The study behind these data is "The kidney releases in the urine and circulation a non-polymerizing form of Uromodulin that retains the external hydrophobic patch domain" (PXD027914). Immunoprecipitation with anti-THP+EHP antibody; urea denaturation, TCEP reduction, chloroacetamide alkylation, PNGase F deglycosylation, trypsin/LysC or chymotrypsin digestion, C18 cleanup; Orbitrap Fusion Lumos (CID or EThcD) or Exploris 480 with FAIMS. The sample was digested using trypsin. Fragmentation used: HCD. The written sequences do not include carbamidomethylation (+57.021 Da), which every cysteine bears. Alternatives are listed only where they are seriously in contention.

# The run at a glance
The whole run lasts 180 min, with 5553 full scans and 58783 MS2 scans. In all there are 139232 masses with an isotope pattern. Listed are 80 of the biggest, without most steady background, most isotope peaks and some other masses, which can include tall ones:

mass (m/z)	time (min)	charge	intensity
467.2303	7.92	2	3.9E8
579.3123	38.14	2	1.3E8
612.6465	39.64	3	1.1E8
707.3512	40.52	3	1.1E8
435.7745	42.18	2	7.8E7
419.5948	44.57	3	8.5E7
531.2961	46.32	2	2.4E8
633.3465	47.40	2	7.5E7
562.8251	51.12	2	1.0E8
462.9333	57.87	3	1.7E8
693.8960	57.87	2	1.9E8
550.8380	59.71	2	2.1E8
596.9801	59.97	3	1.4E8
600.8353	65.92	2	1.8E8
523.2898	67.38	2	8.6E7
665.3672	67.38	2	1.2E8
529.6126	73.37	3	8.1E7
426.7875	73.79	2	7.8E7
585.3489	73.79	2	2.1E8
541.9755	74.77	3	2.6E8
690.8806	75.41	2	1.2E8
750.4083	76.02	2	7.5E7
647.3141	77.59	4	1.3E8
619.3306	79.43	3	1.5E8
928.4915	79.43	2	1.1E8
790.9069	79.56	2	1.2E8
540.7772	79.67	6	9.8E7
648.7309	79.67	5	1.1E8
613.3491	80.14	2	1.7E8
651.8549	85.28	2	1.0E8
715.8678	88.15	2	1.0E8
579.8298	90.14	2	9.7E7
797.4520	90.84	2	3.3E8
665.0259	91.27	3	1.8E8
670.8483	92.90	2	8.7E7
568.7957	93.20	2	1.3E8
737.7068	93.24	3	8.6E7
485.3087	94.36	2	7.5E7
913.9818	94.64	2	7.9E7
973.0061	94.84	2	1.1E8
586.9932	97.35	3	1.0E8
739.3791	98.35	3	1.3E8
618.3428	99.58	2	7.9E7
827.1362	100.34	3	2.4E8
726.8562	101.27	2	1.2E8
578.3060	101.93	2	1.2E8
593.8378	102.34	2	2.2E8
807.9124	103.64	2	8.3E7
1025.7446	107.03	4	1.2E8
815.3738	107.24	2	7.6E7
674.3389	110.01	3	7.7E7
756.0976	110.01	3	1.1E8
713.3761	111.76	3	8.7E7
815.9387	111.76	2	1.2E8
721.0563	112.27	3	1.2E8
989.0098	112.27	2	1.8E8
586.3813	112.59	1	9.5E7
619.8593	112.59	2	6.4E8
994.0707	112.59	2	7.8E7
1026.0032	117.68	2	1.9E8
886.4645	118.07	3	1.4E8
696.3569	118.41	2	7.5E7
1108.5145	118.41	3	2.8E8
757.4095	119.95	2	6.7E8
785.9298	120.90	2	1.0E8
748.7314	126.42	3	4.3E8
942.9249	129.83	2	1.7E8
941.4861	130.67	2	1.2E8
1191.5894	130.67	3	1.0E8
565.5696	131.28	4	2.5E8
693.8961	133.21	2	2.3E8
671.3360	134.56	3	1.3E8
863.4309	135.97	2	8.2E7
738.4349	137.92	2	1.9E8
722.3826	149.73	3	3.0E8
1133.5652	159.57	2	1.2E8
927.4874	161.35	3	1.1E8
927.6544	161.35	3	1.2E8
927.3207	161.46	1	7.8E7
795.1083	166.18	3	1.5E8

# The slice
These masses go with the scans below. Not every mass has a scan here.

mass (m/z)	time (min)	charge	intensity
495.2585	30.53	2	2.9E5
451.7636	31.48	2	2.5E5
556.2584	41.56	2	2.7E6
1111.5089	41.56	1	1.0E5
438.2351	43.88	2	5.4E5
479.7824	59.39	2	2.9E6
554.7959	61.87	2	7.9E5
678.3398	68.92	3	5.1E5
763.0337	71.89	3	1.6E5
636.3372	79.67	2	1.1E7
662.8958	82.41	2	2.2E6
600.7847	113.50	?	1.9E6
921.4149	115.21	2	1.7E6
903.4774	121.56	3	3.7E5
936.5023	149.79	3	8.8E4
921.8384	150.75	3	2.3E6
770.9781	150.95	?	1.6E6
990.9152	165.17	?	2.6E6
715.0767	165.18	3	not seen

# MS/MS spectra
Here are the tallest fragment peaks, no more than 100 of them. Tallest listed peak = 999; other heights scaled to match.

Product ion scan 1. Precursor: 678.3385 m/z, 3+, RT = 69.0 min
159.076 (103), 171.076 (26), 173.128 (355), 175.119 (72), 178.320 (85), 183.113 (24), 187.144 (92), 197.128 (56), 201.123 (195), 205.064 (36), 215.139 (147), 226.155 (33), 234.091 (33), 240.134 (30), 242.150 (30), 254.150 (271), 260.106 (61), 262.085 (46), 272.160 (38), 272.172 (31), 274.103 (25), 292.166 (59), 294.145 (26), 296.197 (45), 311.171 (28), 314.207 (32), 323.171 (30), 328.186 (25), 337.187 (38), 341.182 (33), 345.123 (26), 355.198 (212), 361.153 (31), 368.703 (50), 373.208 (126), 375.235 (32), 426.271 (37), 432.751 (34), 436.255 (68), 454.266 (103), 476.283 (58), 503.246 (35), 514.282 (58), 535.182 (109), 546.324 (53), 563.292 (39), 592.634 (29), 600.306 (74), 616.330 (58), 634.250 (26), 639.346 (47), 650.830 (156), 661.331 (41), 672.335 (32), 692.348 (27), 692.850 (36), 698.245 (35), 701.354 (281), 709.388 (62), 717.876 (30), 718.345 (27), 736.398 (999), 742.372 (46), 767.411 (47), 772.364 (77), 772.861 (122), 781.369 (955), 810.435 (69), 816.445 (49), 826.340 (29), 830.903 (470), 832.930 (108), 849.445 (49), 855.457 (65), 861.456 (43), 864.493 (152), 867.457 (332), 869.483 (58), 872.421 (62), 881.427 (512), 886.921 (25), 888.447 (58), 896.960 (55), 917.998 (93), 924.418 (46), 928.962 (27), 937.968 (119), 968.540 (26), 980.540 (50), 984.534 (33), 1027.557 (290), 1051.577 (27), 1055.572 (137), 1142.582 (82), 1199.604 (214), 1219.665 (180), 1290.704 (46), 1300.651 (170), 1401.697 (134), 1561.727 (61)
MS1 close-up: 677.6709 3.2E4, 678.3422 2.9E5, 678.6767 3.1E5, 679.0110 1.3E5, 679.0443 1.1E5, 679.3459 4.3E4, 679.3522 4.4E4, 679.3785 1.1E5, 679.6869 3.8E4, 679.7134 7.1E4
Match: GTLTVCTTGDYKPYTSLR
P(correct): 99%
What each peak is: 175.119 -> y1, 375.235 -> y3, 476.283 -> y4, 639.346 -> y5, 736.398 -> y6, 368.703 -> y6(2+), 864.493 -> y7, 432.751 -> y7(2+), 1027.557 -> y8, 514.282 -> y8(2+), 1142.582 -> y9, 1199.604 -> y10, 600.306 -> y10(2+), 1300.651 -> y11, 650.830 -> y11(2+), 1401.697 -> y12, 701.354 -> y12(2+), 1561.727 -> y13, 781.369 -> y13(2+), 830.903 -> y14(2+), 881.427 -> y15(2+), 937.968 -> y16(2+), 159.076 -> b2, 272.160 -> b3, 373.208 -> b4, 311.171 -> y5-H2O(2+), 692.348 -> y12-H2O(2+), 772.364 -> y13-H2O(2+), 772.861 -> y13-NH3(2+), 872.421 -> y15-H2O(2+), 928.962 -> y16-H2O(2+), 254.150 -> b3-H2O, 355.198 -> b4-H2O, 454.266 -> b5-H2O, 672.335 -> precursor-H2O(3+), 173.128 -> int TV-CO, 183.113 -> int TV-H2O, 187.144 -> int TL-CO, 197.128 -> int TL-H2O, 201.123 -> int TV, 215.139 -> int TL, 226.155 -> int KP, 234.091 -> int CT-CO, 260.106 -> int VC, 262.085 -> int CT, 274.103 -> int TGD, 292.166 -> int YK, 296.197 -> int LTV-H2O, 314.207 -> int LTV, 361.153 -> int TVC, 692.850 -> y12-H2O(2+) 13C

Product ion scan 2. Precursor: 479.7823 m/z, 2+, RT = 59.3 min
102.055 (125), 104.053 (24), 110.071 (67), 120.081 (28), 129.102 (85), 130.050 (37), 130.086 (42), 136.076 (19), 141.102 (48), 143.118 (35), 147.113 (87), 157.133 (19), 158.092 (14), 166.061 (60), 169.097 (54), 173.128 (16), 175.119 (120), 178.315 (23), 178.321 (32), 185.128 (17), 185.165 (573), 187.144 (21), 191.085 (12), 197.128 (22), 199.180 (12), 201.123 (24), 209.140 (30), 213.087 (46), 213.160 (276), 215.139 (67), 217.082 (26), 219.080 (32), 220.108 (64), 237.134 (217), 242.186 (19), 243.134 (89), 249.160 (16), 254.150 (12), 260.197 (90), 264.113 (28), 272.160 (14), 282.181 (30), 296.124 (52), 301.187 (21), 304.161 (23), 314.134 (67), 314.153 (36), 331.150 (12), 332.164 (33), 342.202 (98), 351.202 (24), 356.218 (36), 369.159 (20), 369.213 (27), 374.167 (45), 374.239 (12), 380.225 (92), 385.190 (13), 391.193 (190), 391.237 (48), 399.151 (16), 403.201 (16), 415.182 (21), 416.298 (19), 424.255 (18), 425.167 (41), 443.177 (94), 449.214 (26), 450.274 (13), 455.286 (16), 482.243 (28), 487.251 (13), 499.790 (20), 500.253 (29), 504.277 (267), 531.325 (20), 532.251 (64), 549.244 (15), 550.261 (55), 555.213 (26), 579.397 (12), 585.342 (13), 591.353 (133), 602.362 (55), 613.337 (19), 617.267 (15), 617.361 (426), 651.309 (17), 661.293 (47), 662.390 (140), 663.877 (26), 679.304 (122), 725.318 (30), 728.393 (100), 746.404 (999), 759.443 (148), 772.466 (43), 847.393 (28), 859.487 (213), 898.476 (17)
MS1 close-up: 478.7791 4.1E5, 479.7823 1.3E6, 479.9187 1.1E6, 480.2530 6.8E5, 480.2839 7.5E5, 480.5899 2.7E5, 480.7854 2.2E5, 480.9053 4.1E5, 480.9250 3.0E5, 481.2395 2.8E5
Match: VLELISER
P(correct): 99%
What each peak is: 175.119 -> y1, 304.161 -> y2, 391.193 -> y3, 504.277 -> y4, 617.361 -> y5, 746.404 -> y6, 859.487 -> y7, 213.160 -> b2, 342.202 -> b3, 455.286 -> b4, 158.092 -> y1-NH3, 374.167 -> y3-NH3, 487.251 -> y4-NH3, 728.393 -> y6-H2O, 185.165 -> a2, 173.128 -> int IS-CO, 201.123 -> int IS, 215.139 -> int LE-CO, 217.082 -> int SE, 243.134 -> int LE, 356.218 -> int LEL, 102.055 -> E immonium

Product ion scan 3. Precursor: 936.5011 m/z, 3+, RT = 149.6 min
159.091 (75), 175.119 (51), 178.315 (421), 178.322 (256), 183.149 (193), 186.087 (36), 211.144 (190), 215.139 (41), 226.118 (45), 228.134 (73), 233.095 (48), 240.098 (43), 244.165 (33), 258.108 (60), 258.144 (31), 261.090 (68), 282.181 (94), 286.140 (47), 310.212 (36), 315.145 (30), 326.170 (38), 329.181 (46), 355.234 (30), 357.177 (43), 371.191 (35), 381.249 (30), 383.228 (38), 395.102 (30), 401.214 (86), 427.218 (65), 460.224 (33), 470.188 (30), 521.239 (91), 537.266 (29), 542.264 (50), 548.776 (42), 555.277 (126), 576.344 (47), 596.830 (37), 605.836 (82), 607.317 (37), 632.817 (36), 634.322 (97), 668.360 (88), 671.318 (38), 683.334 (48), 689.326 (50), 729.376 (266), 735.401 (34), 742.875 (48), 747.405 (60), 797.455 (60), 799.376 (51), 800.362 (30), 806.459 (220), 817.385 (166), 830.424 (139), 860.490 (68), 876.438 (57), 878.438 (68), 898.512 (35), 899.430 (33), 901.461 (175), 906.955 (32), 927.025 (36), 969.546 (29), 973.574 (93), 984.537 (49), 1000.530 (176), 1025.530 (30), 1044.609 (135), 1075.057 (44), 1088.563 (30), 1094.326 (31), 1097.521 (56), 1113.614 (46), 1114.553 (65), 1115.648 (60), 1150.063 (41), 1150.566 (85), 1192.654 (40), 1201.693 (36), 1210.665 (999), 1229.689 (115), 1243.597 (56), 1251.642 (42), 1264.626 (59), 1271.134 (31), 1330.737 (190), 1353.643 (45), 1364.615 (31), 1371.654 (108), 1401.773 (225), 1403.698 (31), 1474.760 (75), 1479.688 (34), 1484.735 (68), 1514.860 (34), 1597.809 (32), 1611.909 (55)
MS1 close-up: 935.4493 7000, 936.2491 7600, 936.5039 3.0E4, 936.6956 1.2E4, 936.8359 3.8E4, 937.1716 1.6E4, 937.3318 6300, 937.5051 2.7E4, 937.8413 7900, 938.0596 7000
Match: INTMTQQPTVEQLIPLVATPDQELK
P(correct): 99%
What each peak is: 729.376 -> y6, 830.424 -> y7, 901.461 -> y8, 1000.530 -> y9, 1113.614 -> y10, 1210.665 -> y11, 605.836 -> y11(2+), 228.134 -> b2, 329.181 -> b3, 460.224 -> b4, 689.326 -> b6, 817.385 -> b7, 1114.553 -> b10, 1243.597 -> b11, 1371.654 -> b12, 1484.735 -> b13, 1597.809 -> b14, 1192.654 -> y11-H2O, 596.830 -> y11-H2O(2+), 671.318 -> b6-H2O, 799.376 -> b7-H2O, 800.362 -> b7-NH3, 1097.521 -> b10-NH3, 1353.643 -> b12-H2O, 310.212 -> int PLV, 355.234 -> int QLI, 357.177 -> int VEQ, 371.191 -> int EQL, 381.249 -> int PLVA, 427.218 -> int PTVE, 470.188 -> int PDQE, 555.277 -> int PTVEQ, 668.360 -> int PTVEQL

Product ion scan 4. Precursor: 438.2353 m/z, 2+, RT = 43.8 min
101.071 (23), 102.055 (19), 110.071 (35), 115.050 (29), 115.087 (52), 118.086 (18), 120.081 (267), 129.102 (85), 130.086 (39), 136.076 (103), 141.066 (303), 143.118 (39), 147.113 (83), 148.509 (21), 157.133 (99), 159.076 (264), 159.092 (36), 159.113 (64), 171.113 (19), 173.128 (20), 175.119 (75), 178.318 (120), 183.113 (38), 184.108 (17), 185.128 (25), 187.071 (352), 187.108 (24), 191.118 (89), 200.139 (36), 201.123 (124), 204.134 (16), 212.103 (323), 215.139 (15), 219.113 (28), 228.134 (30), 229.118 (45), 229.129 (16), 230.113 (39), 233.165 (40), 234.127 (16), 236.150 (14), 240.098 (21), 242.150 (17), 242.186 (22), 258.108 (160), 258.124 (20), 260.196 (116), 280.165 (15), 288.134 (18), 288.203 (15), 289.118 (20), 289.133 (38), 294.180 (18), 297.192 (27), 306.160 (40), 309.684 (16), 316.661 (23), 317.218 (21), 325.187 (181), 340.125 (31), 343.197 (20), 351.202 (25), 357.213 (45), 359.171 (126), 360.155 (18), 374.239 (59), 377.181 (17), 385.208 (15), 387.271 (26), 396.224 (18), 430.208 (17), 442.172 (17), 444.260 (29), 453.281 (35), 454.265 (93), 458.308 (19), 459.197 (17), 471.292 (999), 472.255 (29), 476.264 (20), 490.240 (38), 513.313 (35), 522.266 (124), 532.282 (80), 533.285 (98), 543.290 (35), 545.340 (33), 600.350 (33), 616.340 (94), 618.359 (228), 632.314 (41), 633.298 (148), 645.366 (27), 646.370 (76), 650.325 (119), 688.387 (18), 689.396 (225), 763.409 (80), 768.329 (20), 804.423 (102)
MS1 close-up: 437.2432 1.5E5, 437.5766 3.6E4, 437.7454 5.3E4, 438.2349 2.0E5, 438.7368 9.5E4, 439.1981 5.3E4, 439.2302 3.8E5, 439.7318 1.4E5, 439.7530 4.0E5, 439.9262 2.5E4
Match: ADAFPNLK
P(correct): 99%
What each peak is: 147.113 -> y1, 260.196 -> y2, 374.239 -> y3, 471.292 -> y4, 236.150 -> y4(2+), 618.359 -> y5, 309.684 -> y5(2+), 689.396 -> y6, 804.423 -> y7, 187.071 -> b2, 258.108 -> b3, 129.102 -> y1-H2O, 130.086 -> y1-NH3, 242.186 -> y2-H2O, 357.213 -> y3-NH3, 453.281 -> y4-H2O, 454.265 -> y4-NH3, 240.098 -> b3-H2O, 159.076 -> a2, 230.113 -> a3, 184.108 -> int PN-CO, 191.118 -> int AF-CO, 200.139 -> int NL-CO, 212.103 -> int PN, 219.113 -> int AF, 228.134 -> int NL, 325.187 -> int PNL, 359.171 -> int FPN, 430.208 -> int AFPN, 472.255 -> int FPNL, 120.081 -> F immonium

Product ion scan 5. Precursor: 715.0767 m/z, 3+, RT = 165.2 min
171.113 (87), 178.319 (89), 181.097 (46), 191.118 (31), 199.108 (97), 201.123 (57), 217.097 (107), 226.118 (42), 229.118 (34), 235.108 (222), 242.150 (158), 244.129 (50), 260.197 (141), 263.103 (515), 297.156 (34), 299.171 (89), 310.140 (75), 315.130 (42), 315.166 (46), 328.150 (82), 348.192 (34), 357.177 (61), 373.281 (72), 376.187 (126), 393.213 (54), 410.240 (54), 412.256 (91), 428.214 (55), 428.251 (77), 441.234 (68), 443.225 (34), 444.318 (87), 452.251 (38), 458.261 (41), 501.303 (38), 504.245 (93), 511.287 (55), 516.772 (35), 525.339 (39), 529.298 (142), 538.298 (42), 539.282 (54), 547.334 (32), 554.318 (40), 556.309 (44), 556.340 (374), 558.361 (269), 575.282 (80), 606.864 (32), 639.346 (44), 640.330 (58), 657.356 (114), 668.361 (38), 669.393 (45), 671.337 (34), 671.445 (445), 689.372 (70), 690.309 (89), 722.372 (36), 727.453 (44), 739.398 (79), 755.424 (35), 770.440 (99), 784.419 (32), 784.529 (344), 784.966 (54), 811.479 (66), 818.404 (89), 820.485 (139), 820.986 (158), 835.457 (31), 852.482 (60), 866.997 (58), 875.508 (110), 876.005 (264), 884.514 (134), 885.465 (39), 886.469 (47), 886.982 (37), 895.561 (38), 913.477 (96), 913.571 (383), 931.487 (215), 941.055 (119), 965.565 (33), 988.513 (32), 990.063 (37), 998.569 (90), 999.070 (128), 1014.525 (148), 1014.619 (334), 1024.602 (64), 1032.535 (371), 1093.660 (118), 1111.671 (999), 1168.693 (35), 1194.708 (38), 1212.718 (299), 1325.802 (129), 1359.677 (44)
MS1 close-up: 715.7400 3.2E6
Match: FDIQADKLTPTELLNALLK
P(correct): 90%
What each peak is: 260.197 -> y2, 373.281 -> y3, 444.318 -> y4, 558.361 -> y5, 671.445 -> y6, 784.529 -> y7, 913.571 -> y8, 1014.619 -> y9, 1111.671 -> y10, 556.340 -> y10(2+), 1212.718 -> y11, 606.864 -> y11(2+), 1325.802 -> y12, 727.453 -> y13(2+), 784.966 -> y14(2+), 820.485 -> y15(2+), 884.514 -> y16(2+), 941.055 -> y17(2+), 998.569 -> y18(2+), 263.103 -> b2, 376.187 -> b3, 504.245 -> b4, 575.282 -> b5, 690.309 -> b6, 818.404 -> b7, 931.487 -> b8, 1032.535 -> b9, 516.772 -> b9(2+), 1359.677 -> b12, 895.561 -> y8-H2O, 1093.660 -> y10-H2O, 547.334 -> y10-H2O(2+), 1194.708 -> y11-H2O, 811.479 -> y15-H2O(2+), 875.508 -> y16-H2O(2+), 876.005 -> y16-NH3(2+), 913.477 -> b8-H2O, 1014.525 -> b9-H2O, 671.337 -> b12-H2O(2+), 784.419 -> b14-H2O(2+), 235.108 -> a2, 348.192 -> a3, 171.113 -> int TP-CO, 181.097 -> int TP-H2O, 199.108 -> int TP, 201.123 -> int DI-CO, 229.118 -> int DI, 242.150 -> int IQ, 244.129 -> int DK, 299.171 -> int LNA, 310.140 -> int PTE-H2O, 315.130 -> int QAD, 315.166 -> int ADK, 328.150 -> int PTE, 357.177 -> int DIQ, 412.256 -> int LLNA, 428.214 -> int DIQA, 428.251 -> int ADKL, 441.234 -> int PTEL, 443.225 -> int QADK, 458.261 -> int DKLT, 554.318 -> int PTELL, 668.361 -> int PTELLN, 820.986 -> y15(2+) 13C, 999.070 -> y18(2+) 13C

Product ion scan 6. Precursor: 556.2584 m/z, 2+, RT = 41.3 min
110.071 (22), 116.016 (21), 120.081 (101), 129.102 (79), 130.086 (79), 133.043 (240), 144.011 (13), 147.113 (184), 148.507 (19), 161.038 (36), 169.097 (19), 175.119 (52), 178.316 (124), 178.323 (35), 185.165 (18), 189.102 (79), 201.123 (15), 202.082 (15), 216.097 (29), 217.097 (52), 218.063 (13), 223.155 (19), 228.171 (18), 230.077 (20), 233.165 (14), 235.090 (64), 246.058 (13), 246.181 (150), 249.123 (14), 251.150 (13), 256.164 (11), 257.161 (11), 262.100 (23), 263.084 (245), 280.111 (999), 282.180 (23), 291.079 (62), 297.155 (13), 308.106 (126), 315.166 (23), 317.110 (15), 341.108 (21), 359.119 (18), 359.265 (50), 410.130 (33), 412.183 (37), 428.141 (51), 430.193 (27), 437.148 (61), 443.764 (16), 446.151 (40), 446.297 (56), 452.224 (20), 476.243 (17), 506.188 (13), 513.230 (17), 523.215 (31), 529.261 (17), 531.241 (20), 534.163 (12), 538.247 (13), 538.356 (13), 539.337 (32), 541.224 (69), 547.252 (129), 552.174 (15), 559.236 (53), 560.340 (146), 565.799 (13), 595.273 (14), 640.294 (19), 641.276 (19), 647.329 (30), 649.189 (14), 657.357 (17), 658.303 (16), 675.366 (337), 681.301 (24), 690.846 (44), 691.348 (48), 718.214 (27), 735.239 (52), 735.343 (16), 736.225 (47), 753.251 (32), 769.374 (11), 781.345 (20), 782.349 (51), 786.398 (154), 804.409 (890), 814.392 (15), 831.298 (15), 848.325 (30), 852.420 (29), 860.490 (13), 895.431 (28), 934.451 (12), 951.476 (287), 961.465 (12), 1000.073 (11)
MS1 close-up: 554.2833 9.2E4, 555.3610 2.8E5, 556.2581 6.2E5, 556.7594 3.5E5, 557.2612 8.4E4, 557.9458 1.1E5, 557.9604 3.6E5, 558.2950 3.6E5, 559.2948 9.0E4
Match: CFEDNSLVK
P(correct): 99%
What each peak is: 147.113 -> y1, 246.181 -> y2, 359.265 -> y3, 446.297 -> y4, 560.340 -> y5, 675.366 -> y6, 804.409 -> y7, 951.476 -> y8, 476.243 -> y8(2+), 308.106 -> b2, 437.148 -> b3, 552.174 -> b4, 753.251 -> b6, 129.102 -> y1-H2O, 130.086 -> y1-NH3, 228.171 -> y2-H2O, 657.357 -> y6-H2O, 786.398 -> y7-H2O, 934.451 -> y8-NH3, 534.163 -> b4-H2O, 649.189 -> b5-NH3, 735.239 -> b6-H2O, 736.225 -> b6-NH3, 848.325 -> b7-H2O, 133.043 -> a1, 280.111 -> a2, 547.252 -> precursor-H2O(2+), 201.123 -> int SL, 202.082 -> int NS, 230.077 -> int DN, 297.155 -> int NSL-H2O, 315.166 -> int NSL, 317.110 -> int DNS, 341.108 -> int EDN-H2O, 359.119 -> int EDN, 430.193 -> int DNSL, 446.151 -> int EDNS, 506.188 -> int FEDN, 120.081 -> F immonium

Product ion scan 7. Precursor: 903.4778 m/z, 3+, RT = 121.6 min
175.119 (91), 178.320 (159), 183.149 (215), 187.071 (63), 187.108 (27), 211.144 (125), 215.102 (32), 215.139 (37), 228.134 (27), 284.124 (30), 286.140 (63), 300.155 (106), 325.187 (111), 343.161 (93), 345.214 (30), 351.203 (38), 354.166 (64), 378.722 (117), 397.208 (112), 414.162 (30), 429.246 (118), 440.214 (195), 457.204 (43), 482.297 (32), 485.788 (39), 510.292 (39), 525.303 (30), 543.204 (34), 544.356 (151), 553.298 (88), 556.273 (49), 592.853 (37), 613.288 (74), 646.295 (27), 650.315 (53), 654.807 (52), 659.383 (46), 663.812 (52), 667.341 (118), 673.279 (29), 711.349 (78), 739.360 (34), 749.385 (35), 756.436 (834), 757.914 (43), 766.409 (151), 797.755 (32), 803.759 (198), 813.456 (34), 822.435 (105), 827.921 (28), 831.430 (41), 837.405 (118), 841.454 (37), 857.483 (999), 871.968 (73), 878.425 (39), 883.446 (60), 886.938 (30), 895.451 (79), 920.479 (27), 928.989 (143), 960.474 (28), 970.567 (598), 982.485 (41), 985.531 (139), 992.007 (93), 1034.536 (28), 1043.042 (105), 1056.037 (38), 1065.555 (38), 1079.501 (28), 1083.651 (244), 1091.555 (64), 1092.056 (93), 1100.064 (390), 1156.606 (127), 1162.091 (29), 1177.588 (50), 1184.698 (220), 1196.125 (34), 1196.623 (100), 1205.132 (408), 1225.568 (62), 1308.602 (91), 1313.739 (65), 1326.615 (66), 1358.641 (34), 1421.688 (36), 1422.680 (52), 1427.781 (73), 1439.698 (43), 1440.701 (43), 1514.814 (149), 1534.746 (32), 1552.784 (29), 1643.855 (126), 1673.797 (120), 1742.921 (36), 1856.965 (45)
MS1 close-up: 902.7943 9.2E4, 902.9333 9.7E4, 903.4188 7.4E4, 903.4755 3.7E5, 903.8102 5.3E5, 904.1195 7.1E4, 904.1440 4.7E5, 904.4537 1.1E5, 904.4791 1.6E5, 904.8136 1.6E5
Match: ADLPINDLNVESNETLITPDQLKR
P(correct): 99%
What each peak is: 175.119 -> y1, 544.356 -> y4, 659.383 -> y5, 756.436 -> y6, 378.722 -> y6(2+), 857.483 -> y7, 429.246 -> y7(2+), 970.567 -> y8, 485.788 -> y8(2+), 1083.651 -> y9, 1184.698 -> y10, 592.853 -> y10(2+), 1313.739 -> y11, 1427.781 -> y12, 1514.814 -> y13, 757.914 -> y13(2+), 1643.855 -> y14, 822.435 -> y14(2+), 1742.921 -> y15, 871.968 -> y15(2+), 1856.965 -> y16, 928.989 -> y16(2+), 985.531 -> y17(2+), 1043.042 -> y18(2+), 1100.064 -> y19(2+), 1156.606 -> y20(2+), 1205.132 -> y21(2+), 803.759 -> y21(3+), 841.454 -> y22(3+), 187.071 -> b2, 300.155 -> b3, 397.208 -> b4, 510.292 -> b5, 739.360 -> b7, 1065.555 -> b10, 920.479 -> y16-NH3(2+), 1034.536 -> y18-NH3(2+), 1091.555 -> y19-NH3(2+), 1196.125 -> y21-H2O(2+), 1196.623 -> y21-NH3(2+), 482.297 -> a5, 183.149 -> int LP-CO, 211.144 -> int LP, 215.139 -> int TL, 228.134 -> int IN, 325.187 -> int PIN, 343.161 -> int IND, 440.214 -> int PIND, 457.204 -> int NDLN, 553.298 -> int PINDL, 667.341 -> int PINDLN, 1092.056 -> y19-NH3(2+) 13C

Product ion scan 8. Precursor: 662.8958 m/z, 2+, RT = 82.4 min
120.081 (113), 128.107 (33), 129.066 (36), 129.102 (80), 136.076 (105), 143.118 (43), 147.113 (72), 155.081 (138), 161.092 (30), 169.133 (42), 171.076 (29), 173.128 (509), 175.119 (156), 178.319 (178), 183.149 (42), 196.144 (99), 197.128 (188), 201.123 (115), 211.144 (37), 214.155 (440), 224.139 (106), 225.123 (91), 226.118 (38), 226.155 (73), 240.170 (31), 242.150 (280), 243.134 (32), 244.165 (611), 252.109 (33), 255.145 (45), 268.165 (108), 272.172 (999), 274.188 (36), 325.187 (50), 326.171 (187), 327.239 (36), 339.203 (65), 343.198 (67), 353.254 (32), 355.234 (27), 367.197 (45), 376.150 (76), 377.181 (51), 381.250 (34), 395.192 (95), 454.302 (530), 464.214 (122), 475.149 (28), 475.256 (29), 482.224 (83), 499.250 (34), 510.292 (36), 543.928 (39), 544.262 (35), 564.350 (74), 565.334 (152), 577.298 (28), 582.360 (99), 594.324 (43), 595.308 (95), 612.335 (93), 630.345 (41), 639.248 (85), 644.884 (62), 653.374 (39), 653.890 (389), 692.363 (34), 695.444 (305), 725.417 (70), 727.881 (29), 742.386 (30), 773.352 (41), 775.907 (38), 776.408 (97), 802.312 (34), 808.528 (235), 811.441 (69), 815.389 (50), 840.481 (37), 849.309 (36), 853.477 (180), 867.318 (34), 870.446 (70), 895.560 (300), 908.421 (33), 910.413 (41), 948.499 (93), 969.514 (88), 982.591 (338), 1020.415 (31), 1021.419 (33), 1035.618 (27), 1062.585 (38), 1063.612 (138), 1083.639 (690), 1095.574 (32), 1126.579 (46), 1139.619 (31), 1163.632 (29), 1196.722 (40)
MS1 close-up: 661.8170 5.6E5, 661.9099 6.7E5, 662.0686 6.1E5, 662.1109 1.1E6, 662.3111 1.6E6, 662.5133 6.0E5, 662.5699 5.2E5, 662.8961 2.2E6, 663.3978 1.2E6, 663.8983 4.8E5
Match: QLTSSLLQPLPK
P(correct): 99%
What each peak is: 147.113 -> y1, 244.165 -> y2, 454.302 -> y4, 582.360 -> y5, 695.444 -> y6, 808.528 -> y7, 895.560 -> y8, 982.591 -> y9, 1083.639 -> y10, 1196.722 -> y11, 242.150 -> b2, 343.198 -> b3, 630.345 -> b6, 129.102 -> y1-H2O, 226.155 -> y2-H2O, 565.334 -> y5-NH3, 224.139 -> b2-H2O, 225.123 -> b2-NH3, 325.187 -> b3-H2O, 326.171 -> b3-NH3, 499.250 -> b5-H2O, 612.335 -> b6-H2O, 725.417 -> b7-H2O, 853.477 -> b8-H2O, 1063.612 -> b10-H2O, 214.155 -> a2, 653.890 -> precursor-H2O(2+), 173.128 -> int SL-CO, 183.149 -> int PL-CO, 201.123 -> int SL, 211.144 -> int PL, 226.118 -> int QP, 339.203 -> int LQP, 355.234 -> int LLQ

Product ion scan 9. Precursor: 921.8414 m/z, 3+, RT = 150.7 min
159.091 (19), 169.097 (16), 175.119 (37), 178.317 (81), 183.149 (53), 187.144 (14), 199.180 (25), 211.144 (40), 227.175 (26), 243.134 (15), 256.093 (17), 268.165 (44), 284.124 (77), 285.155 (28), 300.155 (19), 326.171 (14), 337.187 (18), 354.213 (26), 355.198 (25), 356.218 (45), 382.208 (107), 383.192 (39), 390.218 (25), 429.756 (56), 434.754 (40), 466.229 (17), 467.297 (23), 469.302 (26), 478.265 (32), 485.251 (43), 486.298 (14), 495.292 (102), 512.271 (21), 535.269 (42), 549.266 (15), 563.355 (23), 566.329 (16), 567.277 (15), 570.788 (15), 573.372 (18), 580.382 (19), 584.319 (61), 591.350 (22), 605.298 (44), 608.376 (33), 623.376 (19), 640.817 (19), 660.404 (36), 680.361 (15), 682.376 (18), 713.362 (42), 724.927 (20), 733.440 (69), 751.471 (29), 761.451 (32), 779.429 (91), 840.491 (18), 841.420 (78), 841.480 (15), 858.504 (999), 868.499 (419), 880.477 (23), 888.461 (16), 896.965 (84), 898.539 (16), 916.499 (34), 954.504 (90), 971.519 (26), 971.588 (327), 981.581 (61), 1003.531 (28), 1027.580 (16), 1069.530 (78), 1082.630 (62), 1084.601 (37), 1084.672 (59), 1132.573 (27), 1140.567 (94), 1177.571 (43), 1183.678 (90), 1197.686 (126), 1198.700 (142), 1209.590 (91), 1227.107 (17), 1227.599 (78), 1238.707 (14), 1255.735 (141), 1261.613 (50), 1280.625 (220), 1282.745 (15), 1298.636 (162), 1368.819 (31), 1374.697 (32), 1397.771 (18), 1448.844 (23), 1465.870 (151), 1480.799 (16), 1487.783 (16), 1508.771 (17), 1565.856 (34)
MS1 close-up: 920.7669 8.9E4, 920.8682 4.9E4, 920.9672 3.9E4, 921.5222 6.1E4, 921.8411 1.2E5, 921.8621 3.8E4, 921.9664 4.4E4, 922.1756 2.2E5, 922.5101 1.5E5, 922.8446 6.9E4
Match: AYLHVEQLDASAPLGNLLPTSATLLR
P(correct): 99%
What each peak is: 175.119 -> y1, 573.372 -> y5, 660.404 -> y6, 761.451 -> y7, 858.504 -> y8, 429.756 -> y8(2+), 971.588 -> y9, 486.298 -> y9(2+), 1084.672 -> y10, 1255.735 -> y12, 1368.819 -> y13, 1465.870 -> y14, 733.440 -> y14(2+), 485.251 -> b4, 584.319 -> b5, 713.362 -> b6, 841.420 -> b7, 954.504 -> b8, 1069.530 -> b9, 535.269 -> b9(2+), 1140.567 -> b10, 570.788 -> b10(2+), 1227.599 -> b11, 1298.636 -> b12, 1508.771 -> b14, 896.965 -> b17(2+), 840.491 -> y8-H2O, 841.480 -> y8-NH3, 591.350 -> y11-NH3(2+), 1238.707 -> y12-NH3, 1448.844 -> y14-NH3, 724.927 -> y14-NH3(2+), 1209.590 -> b11-H2O, 605.298 -> b11-H2O(2+), 1280.625 -> b12-H2O, 640.817 -> b12-H2O(2+), 169.097 -> int AP, 183.149 -> int PL-CO, 199.180 -> int LL-CO, 211.144 -> int PL, 227.175 -> int LL, 268.165 -> int PLG, 285.155 -> int LGN, 300.155 -> int LDA, 382.208 -> int PLGN, 495.292 -> int PLGNL, 608.376 -> int PLGNLL

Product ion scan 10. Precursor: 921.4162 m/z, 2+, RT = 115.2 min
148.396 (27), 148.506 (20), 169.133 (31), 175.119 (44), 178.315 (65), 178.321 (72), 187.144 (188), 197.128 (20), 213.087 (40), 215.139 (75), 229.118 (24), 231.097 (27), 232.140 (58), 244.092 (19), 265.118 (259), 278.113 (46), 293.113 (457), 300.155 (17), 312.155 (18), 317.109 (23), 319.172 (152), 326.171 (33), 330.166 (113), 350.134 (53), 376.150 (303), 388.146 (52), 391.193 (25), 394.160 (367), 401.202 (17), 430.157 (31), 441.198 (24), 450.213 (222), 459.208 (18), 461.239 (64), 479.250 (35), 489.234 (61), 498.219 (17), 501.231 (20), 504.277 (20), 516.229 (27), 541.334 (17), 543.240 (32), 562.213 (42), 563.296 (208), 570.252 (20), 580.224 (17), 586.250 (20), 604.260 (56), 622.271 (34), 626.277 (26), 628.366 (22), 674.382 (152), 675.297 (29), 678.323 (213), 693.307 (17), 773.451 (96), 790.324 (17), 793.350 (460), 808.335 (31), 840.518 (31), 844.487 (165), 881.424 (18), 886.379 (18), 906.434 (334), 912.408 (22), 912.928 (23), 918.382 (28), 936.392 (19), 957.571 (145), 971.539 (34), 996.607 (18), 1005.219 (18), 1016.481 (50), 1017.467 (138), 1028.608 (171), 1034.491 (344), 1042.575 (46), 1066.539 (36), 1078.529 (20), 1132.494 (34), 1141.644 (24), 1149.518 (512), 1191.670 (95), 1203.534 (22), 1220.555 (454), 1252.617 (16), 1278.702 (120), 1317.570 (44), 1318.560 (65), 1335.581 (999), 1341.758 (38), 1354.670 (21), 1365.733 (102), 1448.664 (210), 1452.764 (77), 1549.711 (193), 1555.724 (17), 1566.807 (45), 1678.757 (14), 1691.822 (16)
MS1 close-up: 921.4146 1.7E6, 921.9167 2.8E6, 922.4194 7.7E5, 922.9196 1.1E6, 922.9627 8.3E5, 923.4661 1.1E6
Match: YETIDADQIDDIMSGR
P(correct): 99%
What each peak is: 175.119 -> y1, 232.140 -> y2, 319.172 -> y3, 450.213 -> y4, 563.296 -> y5, 678.323 -> y6, 793.350 -> y7, 906.434 -> y8, 1034.491 -> y9, 1149.518 -> y10, 1220.555 -> y11, 1335.581 -> y12, 1448.664 -> y13, 1549.711 -> y14, 1678.757 -> y15, 293.113 -> b2, 394.160 -> b3, 622.271 -> b5, 693.307 -> b6, 808.335 -> b7, 936.392 -> b8, 1016.481 -> y9-H2O, 1017.467 -> y9-NH3, 1132.494 -> y10-NH3, 1203.534 -> y11-NH3, 1317.570 -> y12-H2O, 1318.560 -> y12-NH3, 376.150 -> b3-H2O, 489.234 -> b4-H2O, 604.260 -> b5-H2O, 675.297 -> b6-H2O, 790.324 -> b7-H2O, 918.382 -> b8-H2O, 265.118 -> a2, 912.408 -> precursor-H2O(2+), 187.144 -> int TI-CO, 197.128 -> int TI-H2O, 213.087 -> int ET-H2O, 215.139 -> int TI, 229.118 -> int ID, 231.097 -> int ET, 244.092 -> int DQ, 300.155 -> int IDA, 312.155 -> int TID-H2O, 330.166 -> int TID, 401.202 -> int TIDA, 430.157 -> int DADQ, 459.208 -> int ETID

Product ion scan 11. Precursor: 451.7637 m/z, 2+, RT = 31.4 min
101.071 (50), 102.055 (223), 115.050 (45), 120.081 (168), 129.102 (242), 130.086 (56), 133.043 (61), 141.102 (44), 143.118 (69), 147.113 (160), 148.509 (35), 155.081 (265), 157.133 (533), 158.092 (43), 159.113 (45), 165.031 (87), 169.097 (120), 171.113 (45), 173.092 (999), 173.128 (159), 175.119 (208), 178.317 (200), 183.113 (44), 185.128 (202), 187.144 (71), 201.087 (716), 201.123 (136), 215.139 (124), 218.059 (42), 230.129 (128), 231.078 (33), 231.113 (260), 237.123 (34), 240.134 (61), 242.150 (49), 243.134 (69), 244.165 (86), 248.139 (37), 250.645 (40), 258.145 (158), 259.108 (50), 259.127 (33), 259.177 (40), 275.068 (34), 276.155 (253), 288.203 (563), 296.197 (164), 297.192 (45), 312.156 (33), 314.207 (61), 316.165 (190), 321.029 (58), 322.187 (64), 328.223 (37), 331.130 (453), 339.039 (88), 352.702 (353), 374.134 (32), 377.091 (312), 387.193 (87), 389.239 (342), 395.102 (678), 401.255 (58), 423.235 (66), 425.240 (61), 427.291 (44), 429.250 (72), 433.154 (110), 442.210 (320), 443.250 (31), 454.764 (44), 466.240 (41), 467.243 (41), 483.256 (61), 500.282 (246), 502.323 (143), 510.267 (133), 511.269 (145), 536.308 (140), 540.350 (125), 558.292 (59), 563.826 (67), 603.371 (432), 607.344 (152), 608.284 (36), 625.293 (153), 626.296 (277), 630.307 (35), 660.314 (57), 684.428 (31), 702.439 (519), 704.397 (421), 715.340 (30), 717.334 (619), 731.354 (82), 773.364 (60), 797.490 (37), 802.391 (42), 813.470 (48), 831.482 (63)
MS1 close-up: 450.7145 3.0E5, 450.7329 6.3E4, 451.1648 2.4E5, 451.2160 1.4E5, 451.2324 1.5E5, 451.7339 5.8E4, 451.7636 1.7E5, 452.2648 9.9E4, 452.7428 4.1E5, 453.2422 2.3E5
Match: AEVTIIEK
P(correct): 99%
What each peak is: 147.113 -> y1, 276.155 -> y2, 389.239 -> y3, 502.323 -> y4, 603.371 -> y5, 702.439 -> y6, 831.482 -> y7, 201.087 -> b2, 129.102 -> y1-H2O, 130.086 -> y1-NH3, 258.145 -> y2-H2O, 259.127 -> y2-NH3, 684.428 -> y6-H2O, 813.470 -> y7-H2O, 173.092 -> a2, 443.250 -> precursor-NH3(2+), 296.197 -> int VTI-H2O, 314.207 -> int VTI, 328.223 -> int TII, 427.291 -> int VTII, 102.055 -> E immonium
Likely co-fragmented peptide: ALGCPDIR, 2+, precursor 451.23. Ions: 175.119 -> y1, 185.128 -> b2, 242.150 -> b3, 288.203 -> y2, 500.282 -> y4, 660.314 -> y5, 717.334 -> y6

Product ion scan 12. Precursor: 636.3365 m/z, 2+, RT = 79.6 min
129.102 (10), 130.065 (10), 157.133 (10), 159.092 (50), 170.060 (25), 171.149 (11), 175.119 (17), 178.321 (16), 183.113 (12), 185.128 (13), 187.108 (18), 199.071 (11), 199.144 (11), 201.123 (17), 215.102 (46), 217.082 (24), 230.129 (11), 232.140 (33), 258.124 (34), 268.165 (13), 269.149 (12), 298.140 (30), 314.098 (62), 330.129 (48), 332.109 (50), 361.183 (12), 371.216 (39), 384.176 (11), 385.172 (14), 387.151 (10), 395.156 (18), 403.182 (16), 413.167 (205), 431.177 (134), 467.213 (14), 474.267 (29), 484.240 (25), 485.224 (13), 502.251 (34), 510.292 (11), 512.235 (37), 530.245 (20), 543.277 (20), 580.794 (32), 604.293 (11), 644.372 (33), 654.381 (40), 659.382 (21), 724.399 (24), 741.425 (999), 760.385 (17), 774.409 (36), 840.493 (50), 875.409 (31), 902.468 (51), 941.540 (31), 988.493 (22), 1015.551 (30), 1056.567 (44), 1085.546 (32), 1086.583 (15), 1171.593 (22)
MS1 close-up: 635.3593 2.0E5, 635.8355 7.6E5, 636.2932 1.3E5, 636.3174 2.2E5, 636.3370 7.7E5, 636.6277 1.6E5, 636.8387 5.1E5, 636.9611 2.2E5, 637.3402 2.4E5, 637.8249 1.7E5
Match: unknown
Some peaks fit a peptide that may have been co-isolated: VDDTVPGILEGR, 2+, precursor 635.84. Ions: 175.119 -> y1, 215.102 -> b2, 232.140 -> y2, 330.129 -> b3, 361.183 -> y3, 431.177 -> b4, 474.267 -> y4, 530.245 -> b5, 644.372 -> y6, 741.425 -> y7, 840.493 -> y8, 941.540 -> y9, 1056.567 -> y10, 1171.593 -> y11

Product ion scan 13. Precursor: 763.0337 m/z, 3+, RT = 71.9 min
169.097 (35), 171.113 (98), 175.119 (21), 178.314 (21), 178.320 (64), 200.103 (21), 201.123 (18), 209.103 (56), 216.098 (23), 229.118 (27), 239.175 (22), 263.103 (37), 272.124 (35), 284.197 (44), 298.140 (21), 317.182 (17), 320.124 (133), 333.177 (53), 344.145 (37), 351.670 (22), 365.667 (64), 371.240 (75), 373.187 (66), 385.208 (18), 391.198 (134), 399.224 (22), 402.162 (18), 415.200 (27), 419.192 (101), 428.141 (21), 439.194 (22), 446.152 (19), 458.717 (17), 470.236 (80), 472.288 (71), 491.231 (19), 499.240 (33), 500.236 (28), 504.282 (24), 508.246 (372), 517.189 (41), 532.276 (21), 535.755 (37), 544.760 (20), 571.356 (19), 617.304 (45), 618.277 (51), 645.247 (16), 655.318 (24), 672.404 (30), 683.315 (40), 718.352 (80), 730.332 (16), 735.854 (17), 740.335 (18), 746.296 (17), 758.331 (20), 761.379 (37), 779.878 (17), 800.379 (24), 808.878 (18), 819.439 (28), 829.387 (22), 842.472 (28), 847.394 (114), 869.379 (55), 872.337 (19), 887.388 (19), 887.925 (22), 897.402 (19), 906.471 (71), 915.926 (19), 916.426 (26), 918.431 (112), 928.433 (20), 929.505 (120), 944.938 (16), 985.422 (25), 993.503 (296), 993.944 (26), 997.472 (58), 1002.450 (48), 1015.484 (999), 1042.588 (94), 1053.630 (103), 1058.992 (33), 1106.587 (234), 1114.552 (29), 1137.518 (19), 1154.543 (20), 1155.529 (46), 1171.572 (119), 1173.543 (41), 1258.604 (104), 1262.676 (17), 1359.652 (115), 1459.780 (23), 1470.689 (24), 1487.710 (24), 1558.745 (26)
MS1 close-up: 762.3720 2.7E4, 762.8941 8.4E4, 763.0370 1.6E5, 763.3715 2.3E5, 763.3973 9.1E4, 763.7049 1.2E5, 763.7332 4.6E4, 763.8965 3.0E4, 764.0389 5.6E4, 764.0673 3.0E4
Match: none found
Some peaks fit a peptide that may have been co-isolated: FDGVISSM(+15.99)TVTPVR, 2+, precursor 762.89. Ions: 175.119 -> y1, 263.103 -> b2, 320.124 -> b3, 371.240 -> y3, 419.192 -> b4, 472.288 -> y4, 532.276 -> b5, 571.356 -> y5, 672.404 -> y6, 819.439 -> y7, 906.471 -> y8, 993.503 -> y9, 1106.587 -> y10, 1154.543 -> b11, 1262.676 -> y12

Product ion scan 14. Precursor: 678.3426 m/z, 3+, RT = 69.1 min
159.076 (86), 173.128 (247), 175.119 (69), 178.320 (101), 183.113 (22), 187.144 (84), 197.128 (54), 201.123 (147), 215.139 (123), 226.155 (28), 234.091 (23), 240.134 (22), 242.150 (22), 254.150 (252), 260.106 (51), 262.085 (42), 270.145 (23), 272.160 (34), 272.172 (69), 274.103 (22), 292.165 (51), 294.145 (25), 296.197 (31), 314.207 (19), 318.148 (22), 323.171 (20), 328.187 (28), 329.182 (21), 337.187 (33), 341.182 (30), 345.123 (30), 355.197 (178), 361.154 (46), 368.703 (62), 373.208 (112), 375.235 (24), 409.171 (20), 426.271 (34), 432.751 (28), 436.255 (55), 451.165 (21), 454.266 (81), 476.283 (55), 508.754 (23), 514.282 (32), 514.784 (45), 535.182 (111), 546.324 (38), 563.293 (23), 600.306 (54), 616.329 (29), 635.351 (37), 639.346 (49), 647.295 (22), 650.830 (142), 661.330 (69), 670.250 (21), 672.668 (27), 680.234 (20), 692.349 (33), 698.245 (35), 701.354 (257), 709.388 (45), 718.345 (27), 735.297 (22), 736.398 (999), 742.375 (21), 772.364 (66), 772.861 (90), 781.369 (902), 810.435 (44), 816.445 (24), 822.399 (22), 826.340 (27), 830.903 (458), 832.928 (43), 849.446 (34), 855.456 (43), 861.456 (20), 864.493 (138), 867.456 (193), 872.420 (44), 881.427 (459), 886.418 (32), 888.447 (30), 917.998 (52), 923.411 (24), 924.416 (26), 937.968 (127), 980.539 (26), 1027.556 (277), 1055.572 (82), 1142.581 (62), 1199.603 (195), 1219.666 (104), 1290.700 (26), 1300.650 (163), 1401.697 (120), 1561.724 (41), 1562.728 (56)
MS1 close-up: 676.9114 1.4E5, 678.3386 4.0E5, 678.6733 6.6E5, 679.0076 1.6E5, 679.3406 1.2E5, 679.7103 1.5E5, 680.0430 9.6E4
Same precursor as scan 1 and at about the same time. Shared peaks include scan 1's y11(2+), y12, y12(2+), y13, y13(2+), y14(2+), y15(2+) and y16(2+).
Match: GTLTVCTTGDYKPYTSLR
P(correct): 90%
What each peak is: 175.119 -> y1, 375.235 -> y3, 476.283 -> y4, 639.346 -> y5, 736.398 -> y6, 368.703 -> y6(2+), 864.493 -> y7, 432.751 -> y7(2+), 1027.556 -> y8, 514.282 -> y8(2+), 1142.581 -> y9, 1199.603 -> y10, 600.306 -> y10(2+), 1300.650 -> y11, 650.830 -> y11(2+), 1401.697 -> y12, 701.354 -> y12(2+), 1561.724 -> y13, 781.369 -> y13(2+), 830.903 -> y14(2+), 881.427 -> y15(2+), 937.968 -> y16(2+), 159.076 -> b2, 272.160 -> b3, 373.208 -> b4, 692.349 -> y12-H2O(2+), 772.364 -> y13-H2O(2+), 772.861 -> y13-NH3(2+), 872.420 -> y15-H2O(2+), 254.150 -> b3-H2O, 355.197 -> b4-H2O, 454.266 -> b5-H2O, 672.668 -> precursor-NH3(3+), 173.128 -> int TV-CO, 183.113 -> int TV-H2O, 187.144 -> int TL-CO, 197.128 -> int TL-H2O, 201.123 -> int TV, 215.139 -> int TL, 226.155 -> int KP, 234.091 -> int CT-CO, 260.106 -> int VC, 262.085 -> int CT, 274.103 -> int TGD, 292.165 -> int YK, 296.197 -> int LTV-H2O, 314.207 -> int LTV, 361.154 -> int TVC, 1562.728 -> y13 13C

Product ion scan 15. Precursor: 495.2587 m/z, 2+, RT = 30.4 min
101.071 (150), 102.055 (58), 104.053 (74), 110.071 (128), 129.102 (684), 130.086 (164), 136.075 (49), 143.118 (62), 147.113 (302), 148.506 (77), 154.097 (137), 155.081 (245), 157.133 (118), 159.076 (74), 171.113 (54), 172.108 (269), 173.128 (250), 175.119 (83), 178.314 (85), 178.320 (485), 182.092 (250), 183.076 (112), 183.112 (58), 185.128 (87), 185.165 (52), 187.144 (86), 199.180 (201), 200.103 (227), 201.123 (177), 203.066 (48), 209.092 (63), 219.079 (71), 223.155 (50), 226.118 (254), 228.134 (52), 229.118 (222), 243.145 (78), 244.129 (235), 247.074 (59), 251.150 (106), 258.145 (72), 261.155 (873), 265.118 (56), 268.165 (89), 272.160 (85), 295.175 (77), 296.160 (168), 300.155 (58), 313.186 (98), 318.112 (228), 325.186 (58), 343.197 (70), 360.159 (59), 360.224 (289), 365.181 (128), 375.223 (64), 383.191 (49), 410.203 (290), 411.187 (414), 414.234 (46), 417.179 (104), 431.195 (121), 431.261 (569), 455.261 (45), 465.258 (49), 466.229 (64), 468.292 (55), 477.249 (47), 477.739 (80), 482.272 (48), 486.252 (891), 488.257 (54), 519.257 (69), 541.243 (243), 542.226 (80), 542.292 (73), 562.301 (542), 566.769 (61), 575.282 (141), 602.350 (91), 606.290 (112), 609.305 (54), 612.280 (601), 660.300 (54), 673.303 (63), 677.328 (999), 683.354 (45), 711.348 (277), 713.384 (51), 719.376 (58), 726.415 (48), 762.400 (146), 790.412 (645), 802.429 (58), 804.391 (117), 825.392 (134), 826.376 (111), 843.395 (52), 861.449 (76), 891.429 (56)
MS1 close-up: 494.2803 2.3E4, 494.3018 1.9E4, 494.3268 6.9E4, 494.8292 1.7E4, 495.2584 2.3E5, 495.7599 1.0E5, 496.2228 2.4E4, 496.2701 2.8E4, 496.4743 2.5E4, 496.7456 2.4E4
Match: QALDMAVNK
P(correct): 99%
What each peak is: 147.113 -> y1, 261.155 -> y2, 360.224 -> y3, 431.261 -> y4, 562.301 -> y5, 677.328 -> y6, 790.412 -> y7, 861.449 -> y8, 200.103 -> b2, 313.186 -> b3, 843.395 -> b8, 129.102 -> y1-H2O, 130.086 -> y1-NH3, 243.145 -> y2-H2O, 244.129 -> y2-NH3, 343.197 -> y3-NH3, 414.234 -> y4-NH3, 660.300 -> y6-NH3, 182.092 -> b2-H2O, 183.076 -> b2-NH3, 295.175 -> b3-H2O, 296.160 -> b3-NH3, 410.203 -> b4-H2O, 411.187 -> b4-NH3, 541.243 -> b5-H2O, 542.226 -> b5-NH3, 612.280 -> b6-H2O, 711.348 -> b7-H2O, 825.392 -> b8-H2O, 826.376 -> b8-NH3, 101.071 -> a1, 172.108 -> a2, 486.252 -> precursor-H2O(2+), 143.118 -> int AV-CO, 157.133 -> int AL-CO, 171.113 -> int AV, 185.128 -> int AL, 201.123 -> int LD-CO, 219.079 -> int DM-CO, 229.118 -> int LD, 247.074 -> int DM, 300.155 -> int ALD, 318.112 -> int DMA, 360.159 -> int LDM, 417.179 -> int DMAV, 431.195 -> int ALDM, 104.053 -> M immonium

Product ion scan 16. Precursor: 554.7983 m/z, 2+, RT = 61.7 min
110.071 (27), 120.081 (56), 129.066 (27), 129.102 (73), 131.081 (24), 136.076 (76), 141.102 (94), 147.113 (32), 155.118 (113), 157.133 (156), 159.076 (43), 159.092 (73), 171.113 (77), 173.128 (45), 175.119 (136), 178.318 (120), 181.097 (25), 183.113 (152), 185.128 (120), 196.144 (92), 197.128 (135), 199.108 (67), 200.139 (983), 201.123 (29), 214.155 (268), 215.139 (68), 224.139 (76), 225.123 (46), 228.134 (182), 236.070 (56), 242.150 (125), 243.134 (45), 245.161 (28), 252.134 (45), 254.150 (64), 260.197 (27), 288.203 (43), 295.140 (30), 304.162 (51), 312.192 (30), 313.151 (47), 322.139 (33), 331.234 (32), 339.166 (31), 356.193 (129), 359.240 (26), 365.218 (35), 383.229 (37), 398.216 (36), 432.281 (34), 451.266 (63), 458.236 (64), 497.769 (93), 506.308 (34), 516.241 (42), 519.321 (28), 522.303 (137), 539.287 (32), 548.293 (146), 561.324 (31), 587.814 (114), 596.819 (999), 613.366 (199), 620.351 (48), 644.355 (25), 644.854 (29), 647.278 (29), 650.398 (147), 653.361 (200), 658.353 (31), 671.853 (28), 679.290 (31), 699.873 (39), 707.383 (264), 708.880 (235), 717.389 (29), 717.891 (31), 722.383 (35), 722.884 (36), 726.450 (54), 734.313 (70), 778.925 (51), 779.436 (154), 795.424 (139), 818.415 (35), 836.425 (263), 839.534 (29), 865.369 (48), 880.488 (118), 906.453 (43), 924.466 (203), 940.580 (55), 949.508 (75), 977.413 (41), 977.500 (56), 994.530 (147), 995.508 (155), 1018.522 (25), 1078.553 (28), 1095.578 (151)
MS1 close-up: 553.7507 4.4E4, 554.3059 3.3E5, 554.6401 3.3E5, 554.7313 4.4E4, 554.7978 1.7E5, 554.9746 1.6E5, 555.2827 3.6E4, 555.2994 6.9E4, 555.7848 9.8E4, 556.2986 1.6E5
Match: LAESFETALK
P(correct): 90%
What each peak is: 147.113 -> y1, 260.197 -> y2, 331.234 -> y3, 432.281 -> y4, 561.324 -> y5, 795.424 -> y7, 398.216 -> y7(2+), 924.466 -> y8, 995.508 -> y9, 185.128 -> b2, 129.102 -> y1-H2O, 906.453 -> y8-H2O, 977.500 -> y9-H2O, 157.133 -> a2, 120.081 -> F immonium
Likely co-fragmented peptide: ASLESNFALR, 2+, precursor 554.29. Ions: 159.076 -> b2, 175.119 -> y1, 288.203 -> y2, 359.240 -> y3, 506.308 -> y4, 620.351 -> y5, 707.383 -> y6, 836.425 -> y7, 949.508 -> y8

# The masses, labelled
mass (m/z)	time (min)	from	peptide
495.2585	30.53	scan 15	QALDMAVNK
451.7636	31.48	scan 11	AEVTIIEK
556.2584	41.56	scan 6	CFEDNSLVK
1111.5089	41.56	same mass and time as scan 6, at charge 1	CFEDNSLVK
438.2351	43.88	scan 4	ADAFPNLK
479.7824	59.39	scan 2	VLELISER
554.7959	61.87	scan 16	LAESFETALK
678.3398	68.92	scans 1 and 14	GTLTVCTTGDYKPYTSLR
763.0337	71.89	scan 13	unlabelled
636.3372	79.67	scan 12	unlabelled
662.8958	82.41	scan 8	QLTSSLLQPLPK
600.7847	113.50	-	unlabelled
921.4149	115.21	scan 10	YETIDADQIDDIMSGR
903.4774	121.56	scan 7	ADLPINDLNVESNETLITPDQLKR
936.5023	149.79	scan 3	INTMTQQPTVEQLIPLVATPDQELK
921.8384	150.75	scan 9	AYLHVEQLDASAPLGNLLPTSATLLR
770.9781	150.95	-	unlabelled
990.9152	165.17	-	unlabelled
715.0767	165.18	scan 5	FDIQADKLTPTELLNALLK